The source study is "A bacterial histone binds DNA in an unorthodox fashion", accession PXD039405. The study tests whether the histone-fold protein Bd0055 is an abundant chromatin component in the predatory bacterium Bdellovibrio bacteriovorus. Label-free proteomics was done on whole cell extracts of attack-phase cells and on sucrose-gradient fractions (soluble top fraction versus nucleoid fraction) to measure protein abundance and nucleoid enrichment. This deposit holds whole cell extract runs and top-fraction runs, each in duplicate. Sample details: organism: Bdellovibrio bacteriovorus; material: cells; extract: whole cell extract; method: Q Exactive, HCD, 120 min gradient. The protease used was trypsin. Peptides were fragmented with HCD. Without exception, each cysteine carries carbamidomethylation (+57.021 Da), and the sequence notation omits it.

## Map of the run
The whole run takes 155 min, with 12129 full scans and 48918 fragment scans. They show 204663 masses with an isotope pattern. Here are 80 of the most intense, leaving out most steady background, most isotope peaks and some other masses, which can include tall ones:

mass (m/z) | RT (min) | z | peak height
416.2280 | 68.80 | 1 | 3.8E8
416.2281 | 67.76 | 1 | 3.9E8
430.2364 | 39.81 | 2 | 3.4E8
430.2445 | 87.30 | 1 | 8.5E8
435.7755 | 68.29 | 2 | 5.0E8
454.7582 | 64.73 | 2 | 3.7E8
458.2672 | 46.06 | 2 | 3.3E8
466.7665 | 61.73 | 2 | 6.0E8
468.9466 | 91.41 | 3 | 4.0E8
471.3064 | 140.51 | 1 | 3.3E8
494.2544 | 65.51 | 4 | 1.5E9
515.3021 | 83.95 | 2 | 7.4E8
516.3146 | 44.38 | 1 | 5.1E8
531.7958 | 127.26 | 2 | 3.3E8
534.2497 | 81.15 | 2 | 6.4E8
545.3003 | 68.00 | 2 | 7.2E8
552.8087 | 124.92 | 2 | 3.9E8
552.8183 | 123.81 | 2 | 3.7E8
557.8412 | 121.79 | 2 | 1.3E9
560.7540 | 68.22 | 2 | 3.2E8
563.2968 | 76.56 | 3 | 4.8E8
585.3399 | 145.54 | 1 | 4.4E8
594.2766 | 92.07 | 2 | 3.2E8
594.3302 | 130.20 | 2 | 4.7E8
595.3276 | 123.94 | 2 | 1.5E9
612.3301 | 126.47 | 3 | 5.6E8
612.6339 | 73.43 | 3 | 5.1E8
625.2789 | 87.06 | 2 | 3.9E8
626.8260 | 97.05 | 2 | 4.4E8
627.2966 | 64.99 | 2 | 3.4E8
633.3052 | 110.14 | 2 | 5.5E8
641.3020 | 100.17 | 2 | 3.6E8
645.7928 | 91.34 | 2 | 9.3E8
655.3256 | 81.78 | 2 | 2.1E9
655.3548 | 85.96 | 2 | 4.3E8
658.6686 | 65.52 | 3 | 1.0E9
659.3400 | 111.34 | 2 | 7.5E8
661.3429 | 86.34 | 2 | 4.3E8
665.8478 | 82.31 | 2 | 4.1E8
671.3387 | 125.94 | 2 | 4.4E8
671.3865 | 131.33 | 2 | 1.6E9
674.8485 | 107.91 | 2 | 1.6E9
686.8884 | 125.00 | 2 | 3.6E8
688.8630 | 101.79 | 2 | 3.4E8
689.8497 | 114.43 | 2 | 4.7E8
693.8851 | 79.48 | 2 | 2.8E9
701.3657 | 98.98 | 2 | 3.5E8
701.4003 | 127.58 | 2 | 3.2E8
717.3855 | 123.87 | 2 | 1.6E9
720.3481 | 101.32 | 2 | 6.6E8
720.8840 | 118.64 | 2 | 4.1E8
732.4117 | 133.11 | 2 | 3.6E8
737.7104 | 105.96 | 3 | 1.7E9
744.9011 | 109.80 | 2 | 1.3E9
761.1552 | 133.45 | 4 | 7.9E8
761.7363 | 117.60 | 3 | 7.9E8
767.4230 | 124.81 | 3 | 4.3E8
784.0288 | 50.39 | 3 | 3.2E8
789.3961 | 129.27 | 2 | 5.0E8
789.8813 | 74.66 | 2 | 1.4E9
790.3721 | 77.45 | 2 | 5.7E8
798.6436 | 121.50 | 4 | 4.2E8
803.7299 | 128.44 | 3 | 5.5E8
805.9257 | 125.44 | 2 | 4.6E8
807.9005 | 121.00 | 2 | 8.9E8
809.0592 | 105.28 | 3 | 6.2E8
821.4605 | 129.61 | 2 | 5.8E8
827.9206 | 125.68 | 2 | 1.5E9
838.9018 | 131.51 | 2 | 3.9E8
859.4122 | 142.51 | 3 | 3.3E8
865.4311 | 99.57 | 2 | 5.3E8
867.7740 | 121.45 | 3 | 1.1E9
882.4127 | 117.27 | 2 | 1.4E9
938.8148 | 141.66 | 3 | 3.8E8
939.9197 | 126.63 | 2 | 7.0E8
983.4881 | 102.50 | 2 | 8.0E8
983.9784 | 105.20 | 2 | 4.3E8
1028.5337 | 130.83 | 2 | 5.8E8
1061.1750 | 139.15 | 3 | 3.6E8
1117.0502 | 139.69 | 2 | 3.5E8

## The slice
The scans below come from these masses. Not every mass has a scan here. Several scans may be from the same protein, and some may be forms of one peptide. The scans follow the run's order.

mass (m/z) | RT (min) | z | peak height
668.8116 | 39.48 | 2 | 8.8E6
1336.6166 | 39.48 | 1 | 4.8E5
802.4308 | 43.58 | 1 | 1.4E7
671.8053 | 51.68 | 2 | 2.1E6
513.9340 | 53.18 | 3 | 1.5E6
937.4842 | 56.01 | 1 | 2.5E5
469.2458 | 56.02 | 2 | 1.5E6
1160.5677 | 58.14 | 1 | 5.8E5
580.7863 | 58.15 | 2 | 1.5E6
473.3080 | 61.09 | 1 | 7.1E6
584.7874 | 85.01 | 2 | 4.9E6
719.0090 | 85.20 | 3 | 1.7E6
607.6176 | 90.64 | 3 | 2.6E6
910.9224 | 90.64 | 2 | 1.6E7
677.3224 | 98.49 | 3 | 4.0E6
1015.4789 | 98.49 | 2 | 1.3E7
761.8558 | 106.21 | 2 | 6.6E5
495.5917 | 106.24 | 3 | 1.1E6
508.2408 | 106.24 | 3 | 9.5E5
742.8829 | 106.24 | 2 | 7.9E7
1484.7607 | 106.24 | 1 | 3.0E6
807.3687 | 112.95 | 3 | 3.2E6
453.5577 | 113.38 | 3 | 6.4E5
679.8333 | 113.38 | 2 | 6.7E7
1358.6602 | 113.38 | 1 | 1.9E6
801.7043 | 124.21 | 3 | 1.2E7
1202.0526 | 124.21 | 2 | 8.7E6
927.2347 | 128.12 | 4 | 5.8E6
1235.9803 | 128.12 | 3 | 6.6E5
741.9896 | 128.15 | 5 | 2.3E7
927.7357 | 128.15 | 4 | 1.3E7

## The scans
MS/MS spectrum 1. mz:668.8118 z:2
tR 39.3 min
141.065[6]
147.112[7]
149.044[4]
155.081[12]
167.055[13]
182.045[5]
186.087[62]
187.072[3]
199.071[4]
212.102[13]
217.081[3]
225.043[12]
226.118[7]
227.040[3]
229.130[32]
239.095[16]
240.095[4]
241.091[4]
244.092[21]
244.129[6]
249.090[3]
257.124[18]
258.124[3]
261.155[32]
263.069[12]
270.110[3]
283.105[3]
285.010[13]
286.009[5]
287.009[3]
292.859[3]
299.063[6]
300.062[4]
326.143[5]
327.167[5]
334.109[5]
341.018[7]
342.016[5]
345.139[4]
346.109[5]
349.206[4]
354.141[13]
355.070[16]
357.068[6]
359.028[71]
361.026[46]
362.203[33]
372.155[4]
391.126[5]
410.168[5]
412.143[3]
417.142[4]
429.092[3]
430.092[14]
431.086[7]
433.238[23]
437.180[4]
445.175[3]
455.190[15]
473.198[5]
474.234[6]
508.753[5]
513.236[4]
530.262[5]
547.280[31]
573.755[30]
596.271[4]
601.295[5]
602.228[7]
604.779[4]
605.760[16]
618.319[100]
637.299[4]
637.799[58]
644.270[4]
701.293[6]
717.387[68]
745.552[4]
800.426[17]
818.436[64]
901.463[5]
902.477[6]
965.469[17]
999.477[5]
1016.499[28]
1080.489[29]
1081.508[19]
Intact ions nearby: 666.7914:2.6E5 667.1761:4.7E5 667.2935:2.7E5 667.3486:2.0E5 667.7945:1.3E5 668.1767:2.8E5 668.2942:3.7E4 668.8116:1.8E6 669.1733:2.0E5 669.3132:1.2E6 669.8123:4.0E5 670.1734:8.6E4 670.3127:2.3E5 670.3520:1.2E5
Explained peaks:
147.112 y1
261.155 y2
362.203 y3
433.238 y4
547.280 y5
618.319 y6
717.387 y7
818.436 y8
965.469 y9
1080.489 y10
604.779 y12^2
186.087 b3
257.124 b4
372.155 b5
244.129 y2-NH3
530.262 y5-NH3
601.295 y6-NH3
800.426 y8-H2O
474.234 y9-H2O^2
1016.499 y10-CH4SO
596.271 y12-NH3^2
354.141 b5-H2O
455.190 b6-CH4SO
602.228 b7-H2O
701.293 b8-H2O
229.130 a4
187.072 int(AD)
244.092 int(GAD)
249.090 int(M(ox)T)
263.069 int(DM(ox))
334.109 int(ADM(ox))
391.126 int(GADM(ox))
Ranked matches:
  GAGADM(ox)TVANATNK [0.99]
From: Aconitate hydratase A (leuC, Q6MJJ3)

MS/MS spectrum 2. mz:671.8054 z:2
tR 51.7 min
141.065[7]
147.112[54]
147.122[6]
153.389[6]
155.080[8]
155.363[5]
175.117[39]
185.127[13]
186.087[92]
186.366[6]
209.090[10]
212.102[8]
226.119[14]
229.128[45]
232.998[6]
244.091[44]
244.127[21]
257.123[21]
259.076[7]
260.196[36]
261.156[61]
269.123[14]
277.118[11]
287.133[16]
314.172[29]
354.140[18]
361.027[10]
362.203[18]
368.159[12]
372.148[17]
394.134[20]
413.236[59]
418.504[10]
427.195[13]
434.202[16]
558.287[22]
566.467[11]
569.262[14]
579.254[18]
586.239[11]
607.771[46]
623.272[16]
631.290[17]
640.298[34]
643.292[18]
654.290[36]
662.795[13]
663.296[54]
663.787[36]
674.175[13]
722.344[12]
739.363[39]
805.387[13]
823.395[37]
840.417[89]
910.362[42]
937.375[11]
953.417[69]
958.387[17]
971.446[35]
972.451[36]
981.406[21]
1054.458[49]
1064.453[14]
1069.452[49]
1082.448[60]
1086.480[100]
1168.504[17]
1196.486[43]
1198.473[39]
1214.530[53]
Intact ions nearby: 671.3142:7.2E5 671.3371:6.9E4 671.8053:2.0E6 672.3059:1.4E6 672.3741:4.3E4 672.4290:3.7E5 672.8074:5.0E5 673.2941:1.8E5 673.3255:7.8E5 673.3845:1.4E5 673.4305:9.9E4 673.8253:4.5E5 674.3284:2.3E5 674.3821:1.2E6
Explained peaks: -
Ranked matches: no peptide assigned

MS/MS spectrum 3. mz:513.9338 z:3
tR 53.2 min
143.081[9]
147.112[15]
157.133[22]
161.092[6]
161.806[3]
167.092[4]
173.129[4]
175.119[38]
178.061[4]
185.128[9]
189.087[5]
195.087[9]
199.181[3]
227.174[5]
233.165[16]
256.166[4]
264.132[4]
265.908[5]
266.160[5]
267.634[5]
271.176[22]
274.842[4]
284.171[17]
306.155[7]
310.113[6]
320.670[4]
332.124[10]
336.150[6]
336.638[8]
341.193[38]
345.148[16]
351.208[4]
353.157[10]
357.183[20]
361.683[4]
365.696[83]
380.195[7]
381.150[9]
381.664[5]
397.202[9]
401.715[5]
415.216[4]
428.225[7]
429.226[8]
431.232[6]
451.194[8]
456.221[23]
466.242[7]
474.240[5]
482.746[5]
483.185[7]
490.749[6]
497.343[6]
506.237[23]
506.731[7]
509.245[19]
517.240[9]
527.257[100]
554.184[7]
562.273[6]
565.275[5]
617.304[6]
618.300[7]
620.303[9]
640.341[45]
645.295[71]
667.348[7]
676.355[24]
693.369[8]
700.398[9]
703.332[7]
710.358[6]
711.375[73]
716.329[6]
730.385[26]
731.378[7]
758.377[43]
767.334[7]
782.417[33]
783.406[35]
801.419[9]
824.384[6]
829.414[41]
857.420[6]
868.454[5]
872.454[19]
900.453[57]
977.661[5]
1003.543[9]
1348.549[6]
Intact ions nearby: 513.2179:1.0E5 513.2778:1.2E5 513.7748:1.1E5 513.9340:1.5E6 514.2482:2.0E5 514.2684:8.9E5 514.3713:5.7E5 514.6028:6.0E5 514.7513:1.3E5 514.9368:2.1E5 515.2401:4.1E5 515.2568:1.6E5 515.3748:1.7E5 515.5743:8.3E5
Explained peaks:
147.112 y1
284.171 y2
341.193 y3
456.221 y4
527.257 y5
264.132 y5^2
640.341 y6
320.670 y6^2
711.375 y7
782.417 y8
676.355 y13^2
189.087 b2
517.240 b5
645.295 b6
758.377 b7
829.414 b8
415.216 b8^2
900.453 b9
266.160 y2-H2O
509.245 y5-H2O
693.369 y7-H2O
667.348 y13-H2O^2
620.303 b13-NH3^2
161.092 a2
617.304 a6
730.385 a7
801.419 a8
872.454 a9
143.081 int(AA)
157.133 int(LA-CO)
167.092 int(GH-CO)
185.128 int(LA)
195.087 int(GH)
256.166 int(LAA)
310.113 int(DGH)
381.150 int(ADGH)
Ranked matches:
  STGRDQLAAIADGHK [0.99]
From: Aconitate hydratase A (leuC, Q6MJJ3)

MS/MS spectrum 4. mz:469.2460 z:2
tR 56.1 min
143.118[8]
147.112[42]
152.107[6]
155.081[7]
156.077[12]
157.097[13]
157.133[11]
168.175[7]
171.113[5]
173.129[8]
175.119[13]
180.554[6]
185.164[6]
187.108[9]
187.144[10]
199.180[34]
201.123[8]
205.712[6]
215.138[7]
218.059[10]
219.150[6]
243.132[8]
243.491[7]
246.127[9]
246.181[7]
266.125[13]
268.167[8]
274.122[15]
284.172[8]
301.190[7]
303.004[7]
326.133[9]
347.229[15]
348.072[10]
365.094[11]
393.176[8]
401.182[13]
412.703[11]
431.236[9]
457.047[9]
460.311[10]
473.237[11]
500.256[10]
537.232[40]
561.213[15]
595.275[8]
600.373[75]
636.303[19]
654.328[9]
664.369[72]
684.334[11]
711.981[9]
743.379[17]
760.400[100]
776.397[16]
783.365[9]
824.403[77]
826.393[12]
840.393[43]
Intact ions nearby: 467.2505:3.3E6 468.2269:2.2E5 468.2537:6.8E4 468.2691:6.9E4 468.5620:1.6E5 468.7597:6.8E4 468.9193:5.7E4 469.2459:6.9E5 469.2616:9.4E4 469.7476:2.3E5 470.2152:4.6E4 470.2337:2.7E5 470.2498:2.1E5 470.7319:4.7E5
Explained peaks:
147.112 y1
246.181 y2
347.229 y3
460.311 y4
664.369 y6
824.403 y7
412.703 y7^2
274.122 b2
600.373 y6-CH4SO
760.400 y7-CH4SO
246.127 a2
365.094 int(CGM(ox))
Ranked matches:
  LCGM(ox)LTVK [0.99]
From: Aconitate hydratase A (leuC, Q6MJJ3)

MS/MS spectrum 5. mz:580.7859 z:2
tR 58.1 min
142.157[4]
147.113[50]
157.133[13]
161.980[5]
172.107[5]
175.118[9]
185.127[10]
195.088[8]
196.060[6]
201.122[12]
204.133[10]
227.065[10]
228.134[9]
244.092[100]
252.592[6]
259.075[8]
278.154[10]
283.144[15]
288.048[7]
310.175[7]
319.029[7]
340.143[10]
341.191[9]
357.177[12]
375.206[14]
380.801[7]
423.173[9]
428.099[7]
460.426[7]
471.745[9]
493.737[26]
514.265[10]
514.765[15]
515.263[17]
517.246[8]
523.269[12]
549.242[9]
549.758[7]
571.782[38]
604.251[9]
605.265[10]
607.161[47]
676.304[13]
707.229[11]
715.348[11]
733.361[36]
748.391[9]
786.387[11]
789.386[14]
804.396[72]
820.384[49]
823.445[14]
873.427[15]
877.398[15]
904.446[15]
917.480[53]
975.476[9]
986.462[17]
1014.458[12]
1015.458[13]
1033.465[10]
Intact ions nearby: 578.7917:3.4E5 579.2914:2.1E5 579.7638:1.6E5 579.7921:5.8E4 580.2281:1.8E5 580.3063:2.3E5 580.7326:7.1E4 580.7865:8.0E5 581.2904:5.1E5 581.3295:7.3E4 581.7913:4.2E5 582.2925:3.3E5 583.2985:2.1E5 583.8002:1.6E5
Explained peaks:
147.113 y1
341.191 y3
549.242 y5
733.361 y7
804.396 y8
917.480 y9
523.269 y10^2
244.092 b2
357.177 b3
820.384 b8
877.398 b9
1014.458 b10
715.348 y7-H2O
786.387 y8-H2O
514.265 y10-H2O^2
514.765 y10-NH3^2
227.065 b2-NH3
986.462 a10
571.782 parent-H2O^2
157.133 int(LA-CO)
185.127 int(LA)
195.088 int(GH)
515.263 y10-NH3^2 isotope
1015.458 b10 isotope
Ranked matches:
  DQLAAIADGHK, carrying a sodium ion in place of a proton (+21.982 Da) at an undetermined site [0.90]
From: Aconitate hydratase A (leuC, Q6MJJ3)

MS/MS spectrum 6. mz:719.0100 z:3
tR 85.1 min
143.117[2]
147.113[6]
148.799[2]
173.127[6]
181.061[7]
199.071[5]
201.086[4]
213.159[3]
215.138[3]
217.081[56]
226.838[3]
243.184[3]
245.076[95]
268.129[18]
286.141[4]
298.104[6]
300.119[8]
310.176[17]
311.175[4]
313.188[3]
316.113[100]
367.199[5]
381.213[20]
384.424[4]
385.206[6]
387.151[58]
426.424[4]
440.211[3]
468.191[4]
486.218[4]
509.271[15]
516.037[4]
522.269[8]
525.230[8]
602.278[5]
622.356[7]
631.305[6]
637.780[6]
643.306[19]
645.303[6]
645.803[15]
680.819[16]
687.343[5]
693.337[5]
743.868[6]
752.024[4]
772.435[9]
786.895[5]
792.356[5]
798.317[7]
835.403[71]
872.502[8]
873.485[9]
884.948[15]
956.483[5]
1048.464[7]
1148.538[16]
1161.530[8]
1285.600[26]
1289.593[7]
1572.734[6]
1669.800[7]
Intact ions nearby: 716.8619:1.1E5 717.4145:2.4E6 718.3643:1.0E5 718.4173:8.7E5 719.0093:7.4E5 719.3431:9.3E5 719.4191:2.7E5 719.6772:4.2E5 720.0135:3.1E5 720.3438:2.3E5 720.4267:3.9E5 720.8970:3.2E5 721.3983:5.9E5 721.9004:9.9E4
Explained peaks: -
Ranked matches: no reliable match

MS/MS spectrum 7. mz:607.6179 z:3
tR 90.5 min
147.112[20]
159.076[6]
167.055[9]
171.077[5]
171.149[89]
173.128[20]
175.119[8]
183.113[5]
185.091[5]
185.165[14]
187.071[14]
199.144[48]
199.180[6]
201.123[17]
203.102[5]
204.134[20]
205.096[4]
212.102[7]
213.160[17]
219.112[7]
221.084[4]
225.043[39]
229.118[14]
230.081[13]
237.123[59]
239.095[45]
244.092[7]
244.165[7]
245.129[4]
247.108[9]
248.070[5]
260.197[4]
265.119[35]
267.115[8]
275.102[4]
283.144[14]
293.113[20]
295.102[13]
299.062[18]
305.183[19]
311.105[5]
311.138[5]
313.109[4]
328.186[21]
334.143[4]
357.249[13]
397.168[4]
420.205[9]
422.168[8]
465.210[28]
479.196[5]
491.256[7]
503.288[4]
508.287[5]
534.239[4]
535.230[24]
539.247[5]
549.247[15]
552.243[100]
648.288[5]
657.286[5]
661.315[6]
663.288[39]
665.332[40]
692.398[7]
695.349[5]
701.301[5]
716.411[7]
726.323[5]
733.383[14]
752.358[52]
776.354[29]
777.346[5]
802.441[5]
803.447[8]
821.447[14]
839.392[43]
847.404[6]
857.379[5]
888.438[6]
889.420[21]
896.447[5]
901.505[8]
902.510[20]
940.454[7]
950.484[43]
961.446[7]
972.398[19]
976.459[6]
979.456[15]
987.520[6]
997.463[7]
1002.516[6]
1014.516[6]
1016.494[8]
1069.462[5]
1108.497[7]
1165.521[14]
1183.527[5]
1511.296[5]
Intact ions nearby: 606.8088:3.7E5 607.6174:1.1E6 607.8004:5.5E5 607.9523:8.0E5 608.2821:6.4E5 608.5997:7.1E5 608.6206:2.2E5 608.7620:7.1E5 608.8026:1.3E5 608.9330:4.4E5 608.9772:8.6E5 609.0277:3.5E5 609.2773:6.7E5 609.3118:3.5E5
Explained peaks:
147.112 y1
204.134 y2
305.183 y3
465.210 y4
552.243 y5
665.332 y6
752.358 y7
839.392 y8
420.205 y8^2
940.454 y9
997.463 y10
1183.527 y12
199.144 b2
328.186 b3
491.256 b4
695.349 b6
534.239 y5-H2O
979.456 y10-H2O
1108.497 y11-H2O
1165.521 y12-H2O
657.286 y13-NH3^2
171.149 a2
244.092 int(GEG)
539.247 int(VEYF)
Ranked matches:
  VVEYFGEGTSSISCTGK [0.99]
From: Aconitate hydratase A (leuC, Q6MJJ3)

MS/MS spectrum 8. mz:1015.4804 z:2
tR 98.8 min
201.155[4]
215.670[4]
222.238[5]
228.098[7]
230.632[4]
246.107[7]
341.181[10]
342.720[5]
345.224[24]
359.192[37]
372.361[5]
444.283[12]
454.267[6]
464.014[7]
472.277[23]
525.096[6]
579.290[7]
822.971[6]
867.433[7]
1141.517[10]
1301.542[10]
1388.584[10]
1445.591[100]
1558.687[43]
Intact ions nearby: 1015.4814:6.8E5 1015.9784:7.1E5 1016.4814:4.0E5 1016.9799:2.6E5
Explained peaks:
345.224 y3
1141.517 y10
1301.542 y11
1388.584 y12
1445.591 y13
1558.687 y14
359.192 b4
472.277 b5
341.181 b4-H2O
454.267 b5-H2O
444.283 a5
228.098 int(SSA-H2O)
246.107 int(SSA)
Ranked matches:
  ISSALIGSCTNSSYEDIGR [0.90]
From: Aconitate hydratase A (leuC, Q6MJJ3)

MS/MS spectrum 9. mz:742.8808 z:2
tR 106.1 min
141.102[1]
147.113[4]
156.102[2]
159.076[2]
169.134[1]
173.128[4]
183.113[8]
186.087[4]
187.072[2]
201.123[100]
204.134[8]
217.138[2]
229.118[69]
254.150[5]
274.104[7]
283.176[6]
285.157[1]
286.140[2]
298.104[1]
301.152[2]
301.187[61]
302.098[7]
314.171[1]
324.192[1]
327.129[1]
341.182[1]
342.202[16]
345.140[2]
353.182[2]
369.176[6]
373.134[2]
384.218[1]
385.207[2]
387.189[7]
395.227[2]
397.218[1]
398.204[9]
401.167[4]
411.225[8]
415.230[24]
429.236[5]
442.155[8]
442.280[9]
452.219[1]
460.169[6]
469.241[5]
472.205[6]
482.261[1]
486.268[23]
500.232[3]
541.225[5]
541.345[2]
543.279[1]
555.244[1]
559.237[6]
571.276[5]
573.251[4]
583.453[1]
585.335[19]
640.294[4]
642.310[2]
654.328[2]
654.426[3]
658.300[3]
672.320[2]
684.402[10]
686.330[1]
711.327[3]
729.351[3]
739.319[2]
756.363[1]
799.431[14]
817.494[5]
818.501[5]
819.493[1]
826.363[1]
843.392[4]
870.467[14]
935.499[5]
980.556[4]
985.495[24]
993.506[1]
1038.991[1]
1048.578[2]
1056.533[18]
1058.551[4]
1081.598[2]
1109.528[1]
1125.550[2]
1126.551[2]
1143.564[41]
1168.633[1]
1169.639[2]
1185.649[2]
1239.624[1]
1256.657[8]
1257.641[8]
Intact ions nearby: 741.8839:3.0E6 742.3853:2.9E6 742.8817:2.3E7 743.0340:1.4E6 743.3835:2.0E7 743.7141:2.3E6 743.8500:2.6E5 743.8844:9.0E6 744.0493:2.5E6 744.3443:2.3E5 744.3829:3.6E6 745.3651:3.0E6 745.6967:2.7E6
Explained peaks:
147.113 y1
204.134 y2
301.187 y3
415.230 y4
486.268 y5
585.335 y6
684.402 y7
799.431 y8
870.467 y9
985.495 y10
1056.533 y11
1143.564 y12
1256.657 y13
229.118 b2
342.202 b3
429.236 b4
686.330 b7
283.176 y3-H2O
397.218 y4-H2O
398.204 y4-NH3
469.241 y5-NH3
1125.550 y12-H2O
1239.624 y13-NH3
324.192 b3-H2O
411.225 b4-H2O
482.261 b5-H2O
201.123 a2
159.076 int(SA)
186.087 int(AN)
187.072 int(AD)
274.104 int(SAD)
285.157 int(VAN)
286.140 int(ADV)
302.098 int(DAD)
314.171 int(DVV)
345.140 int(SADA)
373.134 int(ADAD)
385.207 int(ADVV)
387.189 int(LSAD)
401.167 int(DADV)
1126.551 y12-H2O isotope
Ranked matches:
  DILSADADVVANPGK [0.99]
From: Aconitate hydratase A (leuC, Q6MJJ3)

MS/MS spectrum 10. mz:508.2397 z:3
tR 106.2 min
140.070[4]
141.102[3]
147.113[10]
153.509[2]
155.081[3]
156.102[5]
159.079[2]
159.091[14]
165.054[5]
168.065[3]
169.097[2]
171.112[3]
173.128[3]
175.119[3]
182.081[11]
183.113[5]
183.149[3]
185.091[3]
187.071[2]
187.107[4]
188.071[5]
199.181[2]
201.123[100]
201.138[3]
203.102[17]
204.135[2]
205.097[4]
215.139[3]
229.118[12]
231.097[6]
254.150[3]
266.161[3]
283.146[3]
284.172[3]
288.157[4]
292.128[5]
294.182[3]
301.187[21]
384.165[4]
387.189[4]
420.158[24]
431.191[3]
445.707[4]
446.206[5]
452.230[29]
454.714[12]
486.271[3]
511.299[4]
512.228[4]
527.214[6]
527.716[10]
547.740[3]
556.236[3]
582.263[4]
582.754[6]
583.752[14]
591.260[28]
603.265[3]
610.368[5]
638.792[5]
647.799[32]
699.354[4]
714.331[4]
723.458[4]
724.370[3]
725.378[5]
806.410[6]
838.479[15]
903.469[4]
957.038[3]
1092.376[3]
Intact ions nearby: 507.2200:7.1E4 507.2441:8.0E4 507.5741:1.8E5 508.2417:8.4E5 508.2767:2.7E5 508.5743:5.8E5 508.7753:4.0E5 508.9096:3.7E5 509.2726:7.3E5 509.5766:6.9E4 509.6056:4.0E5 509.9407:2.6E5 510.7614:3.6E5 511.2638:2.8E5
Compared with scan 9, the neutral mass is about 37.95 Da heavier. Shared peaks include that scan's b2, y1, y2, y3 and y5.
Explained peaks:
147.113 y1
204.135 y2
301.187 y3
486.271 y5
454.714 y9^2
512.228 y10^2
547.740 y11^2
591.260 y12^2
647.799 y13^2
229.118 b2
187.107 y2-NH3
445.707 y9-H2O^2
638.792 y13-H2O^2
201.123 a2
155.081 int(PG)
171.112 int(VA)
187.071 int(AD)
387.189 int(LSAD)
Ranked matches:
  DILSADADVVANPGK, carrying a calcium ion in place of two protons (+37.947 Da) at an undetermined site [0.90]
From: Aconitate hydratase A (leuC, Q6MJJ3)

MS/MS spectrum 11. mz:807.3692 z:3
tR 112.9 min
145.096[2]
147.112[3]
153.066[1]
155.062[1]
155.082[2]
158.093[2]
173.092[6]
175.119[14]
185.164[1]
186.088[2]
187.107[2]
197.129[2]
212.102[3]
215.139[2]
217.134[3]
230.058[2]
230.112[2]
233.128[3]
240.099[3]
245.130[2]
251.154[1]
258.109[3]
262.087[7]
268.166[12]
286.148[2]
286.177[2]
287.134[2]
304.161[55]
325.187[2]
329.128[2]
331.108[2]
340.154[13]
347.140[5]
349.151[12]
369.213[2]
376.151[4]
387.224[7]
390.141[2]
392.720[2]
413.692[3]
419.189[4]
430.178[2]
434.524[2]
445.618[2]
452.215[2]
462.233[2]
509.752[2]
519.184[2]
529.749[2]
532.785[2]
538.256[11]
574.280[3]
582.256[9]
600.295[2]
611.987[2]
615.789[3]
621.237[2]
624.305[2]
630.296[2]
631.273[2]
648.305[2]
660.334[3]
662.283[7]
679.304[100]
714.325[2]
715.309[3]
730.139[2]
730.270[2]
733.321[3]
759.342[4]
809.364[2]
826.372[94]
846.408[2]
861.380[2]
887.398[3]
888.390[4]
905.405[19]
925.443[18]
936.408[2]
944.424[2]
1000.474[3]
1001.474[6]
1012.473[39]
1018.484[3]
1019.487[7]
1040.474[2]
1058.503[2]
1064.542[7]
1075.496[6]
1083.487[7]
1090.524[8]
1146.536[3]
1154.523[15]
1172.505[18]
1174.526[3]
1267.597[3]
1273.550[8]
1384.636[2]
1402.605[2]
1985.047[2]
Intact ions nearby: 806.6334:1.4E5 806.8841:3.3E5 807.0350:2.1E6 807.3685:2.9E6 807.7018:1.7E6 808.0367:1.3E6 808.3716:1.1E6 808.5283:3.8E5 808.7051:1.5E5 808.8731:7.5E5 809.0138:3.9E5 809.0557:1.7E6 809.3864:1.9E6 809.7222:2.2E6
Explained peaks:
175.119 y1
304.161 y2
419.189 y3
582.256 y4
679.304 y5
340.154 y5^2
826.372 y6
413.692 y6^2
925.443 y7
1012.473 y8
1172.505 y9
1273.550 y10
1174.526 y21^2
173.092 b2
286.177 b3
387.224 b4
648.305 b6
905.405 b9
1018.484 b10
1075.496 b11
1146.536 b12
158.093 y1-NH3
286.148 y2-H2O
287.134 y2-NH3
662.283 y5-NH3
155.082 b2-H2O
268.166 b3-H2O
369.213 b4-H2O
630.296 b6-H2O
631.273 b6-NH3
759.342 b8-NH3
887.398 b9-H2O
888.390 b9-NH3
1000.474 b10-H2O
1001.474 b10-NH3
145.096 a2
187.107 int(SV)
197.129 int(TI-H2O)
212.102 int(GAT-H2O)
215.139 int(TI)
217.134 int(FP-CO)
230.112 int(GAT)
240.099 int(GAE-H2O)
245.130 int(FP)
258.109 int(GAE)
262.087 int(NM(ox))
329.128 int(CSV-H2O)
347.140 int(CSV)
376.151 int(PYD)
390.141 int(NM(ox)GA)
1019.487 b10 isotope
Ranked matches:
  ATITNM(ox)GAELGATCSVFPYDER with an M+1 precursor [0.99]
From: Aconitate hydratase A (leuC, Q6MJJ3)

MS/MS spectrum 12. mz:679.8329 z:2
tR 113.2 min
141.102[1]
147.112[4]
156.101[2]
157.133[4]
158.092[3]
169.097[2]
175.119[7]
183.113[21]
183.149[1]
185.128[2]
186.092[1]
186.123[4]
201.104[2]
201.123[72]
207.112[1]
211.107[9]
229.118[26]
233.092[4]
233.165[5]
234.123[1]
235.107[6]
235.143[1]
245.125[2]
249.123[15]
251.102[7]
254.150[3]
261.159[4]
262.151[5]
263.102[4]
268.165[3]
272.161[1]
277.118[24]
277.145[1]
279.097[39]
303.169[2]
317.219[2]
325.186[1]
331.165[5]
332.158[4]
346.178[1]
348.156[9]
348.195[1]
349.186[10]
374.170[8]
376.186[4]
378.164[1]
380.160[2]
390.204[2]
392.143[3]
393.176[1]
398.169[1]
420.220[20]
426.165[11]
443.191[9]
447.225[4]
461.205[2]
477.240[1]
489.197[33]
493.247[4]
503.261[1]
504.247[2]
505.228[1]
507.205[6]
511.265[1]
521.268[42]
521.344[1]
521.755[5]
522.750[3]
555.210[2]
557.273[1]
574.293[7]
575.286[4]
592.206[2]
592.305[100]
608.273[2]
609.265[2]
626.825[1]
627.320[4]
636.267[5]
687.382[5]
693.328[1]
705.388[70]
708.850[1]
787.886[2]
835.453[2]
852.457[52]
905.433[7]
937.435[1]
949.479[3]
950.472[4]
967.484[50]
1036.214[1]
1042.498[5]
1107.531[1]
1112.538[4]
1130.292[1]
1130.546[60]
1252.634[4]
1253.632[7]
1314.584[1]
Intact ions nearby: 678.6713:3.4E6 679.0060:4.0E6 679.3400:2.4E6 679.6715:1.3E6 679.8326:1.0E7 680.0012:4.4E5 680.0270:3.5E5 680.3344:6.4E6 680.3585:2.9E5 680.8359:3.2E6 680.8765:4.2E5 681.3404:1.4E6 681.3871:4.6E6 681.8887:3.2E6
Explained peaks:
175.119 y1
262.151 y2
349.186 y3
420.220 y4
521.268 y5
592.305 y6
705.388 y7
852.457 y8
967.484 y9
1130.546 y10
229.118 b2
507.205 b4
158.092 y1-NH3
245.125 y2-NH3
332.158 y3-NH3
503.261 y5-H2O
574.293 y6-H2O
687.382 y7-H2O
949.479 y9-H2O
1112.538 y10-H2O
211.107 b2-H2O
374.170 b3-H2O
489.197 b4-H2O
636.267 b5-H2O
201.123 a2
157.133 int(LA-CO)
185.128 int(LA)
233.165 int(FL-CO)
235.107 int(DF-CO)
251.102 int(YD-CO)
261.159 int(FL)
263.102 int(DF)
279.097 int(YD)
376.186 int(DFL)
378.164 int(VYD)
426.165 int(YDF)
447.225 int(DFLA)
Ranked matches:
  EVYDFLATASSR [0.99]
From: Aconitate hydratase A (leuC, Q6MJJ3)

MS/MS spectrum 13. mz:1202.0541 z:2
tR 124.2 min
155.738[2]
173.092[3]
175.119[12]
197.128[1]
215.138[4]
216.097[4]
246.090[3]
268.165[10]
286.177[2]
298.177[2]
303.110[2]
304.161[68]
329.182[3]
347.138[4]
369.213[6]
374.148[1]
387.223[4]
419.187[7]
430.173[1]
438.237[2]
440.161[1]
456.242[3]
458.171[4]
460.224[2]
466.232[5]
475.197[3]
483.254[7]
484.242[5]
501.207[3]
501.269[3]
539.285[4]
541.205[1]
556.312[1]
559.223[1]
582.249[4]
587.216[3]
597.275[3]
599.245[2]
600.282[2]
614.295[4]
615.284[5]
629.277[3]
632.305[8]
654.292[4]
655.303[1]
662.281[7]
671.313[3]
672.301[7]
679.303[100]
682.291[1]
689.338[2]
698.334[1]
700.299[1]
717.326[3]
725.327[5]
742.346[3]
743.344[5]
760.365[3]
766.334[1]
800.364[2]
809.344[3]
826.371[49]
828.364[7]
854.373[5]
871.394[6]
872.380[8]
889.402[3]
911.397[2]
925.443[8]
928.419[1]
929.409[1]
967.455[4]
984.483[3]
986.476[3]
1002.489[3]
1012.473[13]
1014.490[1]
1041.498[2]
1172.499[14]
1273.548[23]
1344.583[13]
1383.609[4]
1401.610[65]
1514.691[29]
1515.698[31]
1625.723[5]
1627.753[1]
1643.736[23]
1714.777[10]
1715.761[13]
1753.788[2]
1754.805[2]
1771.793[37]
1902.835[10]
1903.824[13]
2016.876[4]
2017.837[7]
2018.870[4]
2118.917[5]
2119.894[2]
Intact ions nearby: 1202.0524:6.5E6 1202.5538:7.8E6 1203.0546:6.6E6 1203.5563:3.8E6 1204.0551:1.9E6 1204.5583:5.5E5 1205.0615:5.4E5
Explained peaks:
175.119 y1
304.161 y2
419.187 y3
582.249 y4
679.303 y5
826.371 y6
925.443 y7
1012.473 y8
1172.499 y9
1273.548 y10
1344.583 y11
1401.610 y12
1514.691 y13
1643.736 y14
1714.777 y15
1771.793 y16
1902.835 y17
2016.876 y18
173.092 b2
286.177 b3
387.223 b4
501.269 b5
632.305 b6
760.365 b8
889.402 b9
1002.489 b10
662.281 y5-NH3
809.344 y6-NH3
1383.609 y12-H2O
1625.723 y14-H2O
1753.788 y16-H2O
268.165 b3-H2O
369.213 b4-H2O
483.254 b5-H2O
484.242 b5-NH3
614.295 b6-H2O
615.284 b6-NH3
671.313 b7-H2O
672.301 b7-NH3
743.344 b8-NH3
871.394 b9-H2O
872.380 b9-NH3
984.483 b10-H2O
1041.498 b11-H2O
197.128 int(TI-H2O)
215.138 int(TI)
216.097 int(TN)
246.090 int(NM)
303.110 int(NMG)
329.182 int(ITN)
347.138 int(TNM)
374.148 int(NMGA)
460.224 int(ITNM)
1515.698 y13 isotope
1754.805 y16-H2O isotope
1903.824 y17 isotope
Ranked matches:
  ATITNMGAELGATCSVFPYDER [0.99]
From: Aconitate hydratase A (leuC, Q6MJJ3)

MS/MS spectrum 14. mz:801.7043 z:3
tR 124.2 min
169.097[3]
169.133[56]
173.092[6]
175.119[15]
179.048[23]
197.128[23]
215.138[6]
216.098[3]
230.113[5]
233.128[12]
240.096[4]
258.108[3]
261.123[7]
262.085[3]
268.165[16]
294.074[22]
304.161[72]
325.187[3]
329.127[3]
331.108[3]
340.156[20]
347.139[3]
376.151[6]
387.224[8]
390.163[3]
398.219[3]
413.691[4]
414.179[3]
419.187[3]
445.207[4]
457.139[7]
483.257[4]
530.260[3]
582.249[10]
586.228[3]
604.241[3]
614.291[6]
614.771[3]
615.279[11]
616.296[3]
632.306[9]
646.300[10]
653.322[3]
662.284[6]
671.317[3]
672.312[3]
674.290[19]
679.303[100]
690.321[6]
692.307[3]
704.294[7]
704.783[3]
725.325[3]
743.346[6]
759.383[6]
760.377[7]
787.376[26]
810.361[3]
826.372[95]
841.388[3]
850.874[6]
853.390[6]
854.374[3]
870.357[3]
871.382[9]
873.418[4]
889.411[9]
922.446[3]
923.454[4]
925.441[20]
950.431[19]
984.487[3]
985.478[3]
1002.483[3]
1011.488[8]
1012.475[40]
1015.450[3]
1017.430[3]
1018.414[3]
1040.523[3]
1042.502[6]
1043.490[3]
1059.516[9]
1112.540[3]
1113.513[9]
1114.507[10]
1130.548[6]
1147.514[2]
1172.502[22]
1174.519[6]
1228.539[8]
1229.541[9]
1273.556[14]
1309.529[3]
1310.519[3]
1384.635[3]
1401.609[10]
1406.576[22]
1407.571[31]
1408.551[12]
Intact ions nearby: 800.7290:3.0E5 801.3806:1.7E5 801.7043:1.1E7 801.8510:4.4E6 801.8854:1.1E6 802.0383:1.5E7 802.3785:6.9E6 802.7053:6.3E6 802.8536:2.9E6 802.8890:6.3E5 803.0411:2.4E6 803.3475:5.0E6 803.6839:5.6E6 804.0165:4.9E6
Same neutral mass as scan 13, in a different charge state and at about the same time. The peaks in common include that scan's y4, y5, y6, y7, y8, y9, y10 and y12.
Explained peaks:
175.119 y1
304.161 y2
419.187 y3
582.249 y4
679.303 y5
340.156 y5^2
826.372 y6
413.691 y6^2
925.441 y7
1012.475 y8
1172.502 y9
1273.556 y10
1401.609 y12
173.092 b2
387.224 b4
632.306 b6
889.411 b9
1002.483 b10
1059.516 b11
1130.548 b12
692.307 y12-H2O^2
268.165 b3-H2O
483.257 b5-H2O
614.291 b6-H2O
615.279 b6-NH3
671.317 b7-H2O
984.487 b10-H2O
1112.540 b12-H2O
1113.513 b12-NH3
197.128 int(TI-H2O)
215.138 int(TI)
216.098 int(TN)
230.113 int(GAT)
233.128 int(PY-CO)
240.096 int(GAE-H2O)
258.108 int(GAE)
261.123 int(PY)
262.085 int(TC)
329.127 int(TNM-H2O)
347.139 int(TNM)
376.151 int(PYD)
1114.507 b12-NH3 isotope
Ranked matches:
  ATITNMGAELGATCSVFPYDER [0.99]
From: Aconitate hydratase A (leuC, Q6MJJ3)
Likely interfering peptide: APFEFGLGMTYNAGK [z=2] - b2 169.097, b4 445.207, y6 653.322, y8 841.388, y10 1011.488

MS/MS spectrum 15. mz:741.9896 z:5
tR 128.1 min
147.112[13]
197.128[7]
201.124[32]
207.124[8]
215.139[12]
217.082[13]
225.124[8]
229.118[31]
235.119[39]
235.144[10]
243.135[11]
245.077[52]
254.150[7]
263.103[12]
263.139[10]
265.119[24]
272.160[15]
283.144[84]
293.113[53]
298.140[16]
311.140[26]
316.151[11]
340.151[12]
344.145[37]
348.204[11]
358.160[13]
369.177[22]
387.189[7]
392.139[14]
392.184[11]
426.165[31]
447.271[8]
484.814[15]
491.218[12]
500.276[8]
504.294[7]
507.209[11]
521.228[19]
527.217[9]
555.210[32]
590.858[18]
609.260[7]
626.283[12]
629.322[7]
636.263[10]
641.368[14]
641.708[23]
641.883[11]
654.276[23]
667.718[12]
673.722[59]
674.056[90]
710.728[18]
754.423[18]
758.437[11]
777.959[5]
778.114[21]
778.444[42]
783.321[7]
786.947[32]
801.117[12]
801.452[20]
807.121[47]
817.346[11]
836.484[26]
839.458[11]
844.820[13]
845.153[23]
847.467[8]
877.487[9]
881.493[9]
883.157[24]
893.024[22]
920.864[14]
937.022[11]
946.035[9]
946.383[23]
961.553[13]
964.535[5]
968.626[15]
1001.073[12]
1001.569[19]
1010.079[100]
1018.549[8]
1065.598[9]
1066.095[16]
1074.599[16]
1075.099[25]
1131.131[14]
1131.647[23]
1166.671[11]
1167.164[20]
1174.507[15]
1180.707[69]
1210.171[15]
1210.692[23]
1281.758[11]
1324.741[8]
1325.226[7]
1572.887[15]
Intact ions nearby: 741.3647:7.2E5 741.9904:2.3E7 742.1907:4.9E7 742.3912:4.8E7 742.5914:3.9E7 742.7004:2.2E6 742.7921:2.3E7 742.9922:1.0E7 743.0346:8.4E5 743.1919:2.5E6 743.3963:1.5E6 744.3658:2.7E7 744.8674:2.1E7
Explained peaks:
147.112 y1
968.626 y9
484.814 y9^2
1180.707 y11
590.858 y11^2
1281.758 y12
758.437 y14^2
1572.887 y15
786.947 y15^2
836.484 y16^2
893.024 y17^2
961.553 y18^2
1010.079 y19^2
673.722 y19^3
1074.599 y20^2
1131.131 y21^2
754.423 y21^3
1166.671 y22^2
778.114 y22^3
1210.171 y23^2
807.121 y23^3
844.820 y24^3
883.157 y25^3
920.864 y26^3
311.140 b2
426.165 b3
555.210 b4
654.276 b5
817.346 b6
946.383 b7
1174.507 b9
201.124 y4-NH3^2
778.444 y15-NH3^2
1001.073 y19-H2O^2
1001.569 y19-NH3^2
1065.598 y20-H2O^2
1066.095 y20-NH3^2
636.263 b5-H2O
283.144 a2
527.217 a4
626.283 a5
207.124 int(PH-CO)
215.139 int(EI-CO)
217.082 int(DE-CO)
225.124 int(EI-H2O)
229.118 int(EV)
235.119 int(PH)
235.144 int(VY-CO)
243.135 int(EI)
245.077 int(DE)
254.150 int(VGP)
263.103 int(FD)
263.139 int(VY)
265.119 int(YE-CO)
272.160 int(LSA)
293.113 int(YE)
298.140 int(DLS-H2O)
316.151 int(DLS)
340.151 int(EID-H2O)
344.145 int(DEV)
348.204 int(PHL)
358.160 int(EID)
387.189 int(DLSA)
392.184 int(EVY)
447.271 int(PHLV)
491.218 int(FDEV)
504.294 int(PHLVG)
507.209 int(DEVY)
521.228 int(EVYE)
674.056 y19^3 isotope
845.153 y24^3 isotope
1075.099 y20^2 isotope
1167.164 y22^2 isotope
Ranked matches:
  YFDEVYEIDLSALEPHLVGPHTPDLARPISALK [0.99]
From: Aconitate hydratase A (leuC, Q6MJJ3)

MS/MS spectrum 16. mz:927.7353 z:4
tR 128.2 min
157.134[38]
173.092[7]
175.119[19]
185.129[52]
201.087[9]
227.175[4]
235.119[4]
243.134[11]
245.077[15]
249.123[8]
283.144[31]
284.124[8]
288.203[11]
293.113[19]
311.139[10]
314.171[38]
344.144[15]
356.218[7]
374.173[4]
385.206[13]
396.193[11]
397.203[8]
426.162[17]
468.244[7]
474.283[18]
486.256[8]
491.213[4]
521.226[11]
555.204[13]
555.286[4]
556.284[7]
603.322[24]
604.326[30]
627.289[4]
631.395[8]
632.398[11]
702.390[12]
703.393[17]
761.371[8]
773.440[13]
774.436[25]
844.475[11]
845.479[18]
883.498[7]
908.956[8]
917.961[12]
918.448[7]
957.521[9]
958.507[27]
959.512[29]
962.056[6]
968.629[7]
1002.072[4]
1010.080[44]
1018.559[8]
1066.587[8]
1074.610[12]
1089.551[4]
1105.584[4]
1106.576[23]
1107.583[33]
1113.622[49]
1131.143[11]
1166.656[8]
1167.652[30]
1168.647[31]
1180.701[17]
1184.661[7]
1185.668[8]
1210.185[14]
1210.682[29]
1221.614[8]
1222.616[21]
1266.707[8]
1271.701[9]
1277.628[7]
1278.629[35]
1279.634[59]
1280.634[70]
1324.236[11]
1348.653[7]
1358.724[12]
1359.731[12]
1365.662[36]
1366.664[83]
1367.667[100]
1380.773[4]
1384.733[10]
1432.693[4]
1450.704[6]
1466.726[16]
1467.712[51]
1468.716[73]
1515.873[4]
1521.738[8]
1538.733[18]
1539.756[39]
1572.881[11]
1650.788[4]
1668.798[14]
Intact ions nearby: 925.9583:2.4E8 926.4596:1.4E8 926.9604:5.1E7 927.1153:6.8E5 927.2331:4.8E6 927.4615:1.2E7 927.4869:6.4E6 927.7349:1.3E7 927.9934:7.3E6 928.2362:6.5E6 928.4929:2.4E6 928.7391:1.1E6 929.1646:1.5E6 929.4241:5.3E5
Explained peaks:
968.629 y9
1180.701 y11
1515.873 y14
1572.881 y15
1010.080 y19^2
1074.610 y20^2
1131.143 y21^2
1166.656 y22^2
1210.185 y23^2
1266.707 y24^2
1324.236 y25^2
1380.773 y26^2
311.139 b2
426.162 b3
555.204 b4
1539.756 b27^2
283.144 a2
1210.682 y23^2 isotope
Ranked matches:
  YFDEVYEIDLSALEPHLVGPHTPDLARPISALK with an M+2 precursor [0.90]
From: Aconitate hydratase A (leuC, Q6MJJ3)

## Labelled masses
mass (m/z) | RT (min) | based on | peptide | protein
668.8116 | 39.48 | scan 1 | GAGADM(ox)TVANATNK | leuC
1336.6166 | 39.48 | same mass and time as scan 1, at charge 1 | GAGADM(ox)TVANATNK | leuC
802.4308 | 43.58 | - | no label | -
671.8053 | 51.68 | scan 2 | no label | -
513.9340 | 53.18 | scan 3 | STGRDQLAAIADGHK | leuC
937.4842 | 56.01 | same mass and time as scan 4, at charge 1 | LCGM(ox)LTVK | leuC
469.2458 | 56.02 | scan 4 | LCGM(ox)LTVK | leuC
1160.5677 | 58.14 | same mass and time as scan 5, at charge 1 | DQLAAIADGHK + a sodium ion in place of a proton (+21.982 Da) (site open) | leuC
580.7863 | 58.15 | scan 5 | DQLAAIADGHK, carrying a sodium ion in place of a proton (+21.982 Da) at an undetermined site | leuC
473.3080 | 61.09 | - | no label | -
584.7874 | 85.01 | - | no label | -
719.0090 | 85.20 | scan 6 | no label | -
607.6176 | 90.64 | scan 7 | VVEYFGEGTSSISCTGK | leuC
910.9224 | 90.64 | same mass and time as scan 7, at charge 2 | VVEYFGEGTSSISCTGK | leuC
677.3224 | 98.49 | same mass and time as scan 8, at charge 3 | ISSALIGSCTNSSYEDIGR | leuC
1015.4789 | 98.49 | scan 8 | ISSALIGSCTNSSYEDIGR | leuC
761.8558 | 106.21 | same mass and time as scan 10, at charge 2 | DILSADADVVANPGK with a calcium ion in place of two protons (+37.947 Da) (unlocalised) | leuC
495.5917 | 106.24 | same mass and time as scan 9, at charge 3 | DILSADADVVANPGK | leuC
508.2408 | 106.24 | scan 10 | DILSADADVVANPGK with a calcium ion in place of two protons (+37.947 Da); the site is not settled | leuC
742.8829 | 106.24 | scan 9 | DILSADADVVANPGK | leuC
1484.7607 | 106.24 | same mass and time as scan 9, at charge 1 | DILSADADVVANPGK | leuC
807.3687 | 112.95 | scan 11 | ATITNM(ox)GAELGATCSVFPYDER with an M+1 precursor | leuC
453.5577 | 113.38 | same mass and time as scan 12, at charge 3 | EVYDFLATASSR | leuC
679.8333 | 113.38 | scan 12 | EVYDFLATASSR | leuC
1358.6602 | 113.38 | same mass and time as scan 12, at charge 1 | EVYDFLATASSR | leuC
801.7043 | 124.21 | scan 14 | ATITNMGAELGATCSVFPYDER | leuC
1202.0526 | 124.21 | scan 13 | ATITNMGAELGATCSVFPYDER | leuC
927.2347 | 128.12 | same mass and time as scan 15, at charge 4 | YFDEVYEIDLSALEPHLVGPHTPDLARPISALK | leuC
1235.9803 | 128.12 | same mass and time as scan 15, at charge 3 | YFDEVYEIDLSALEPHLVGPHTPDLARPISALK | leuC
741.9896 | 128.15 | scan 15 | YFDEVYEIDLSALEPHLVGPHTPDLARPISALK | leuC
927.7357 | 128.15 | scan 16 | YFDEVYEIDLSALEPHLVGPHTPDLARPISALK with an M+2 precursor | leuC

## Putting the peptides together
- Scans 1, 3, 4, 5, 7, 8, 9, 10, 11, 12, 13, 14, 15 and 16: 10 peptides of Aconitate hydratase A (leuC, Q6MJJ3). These scans cover residues 106-131, 222-229, 235-273, 280-342 and 354-372 of its 752 residues.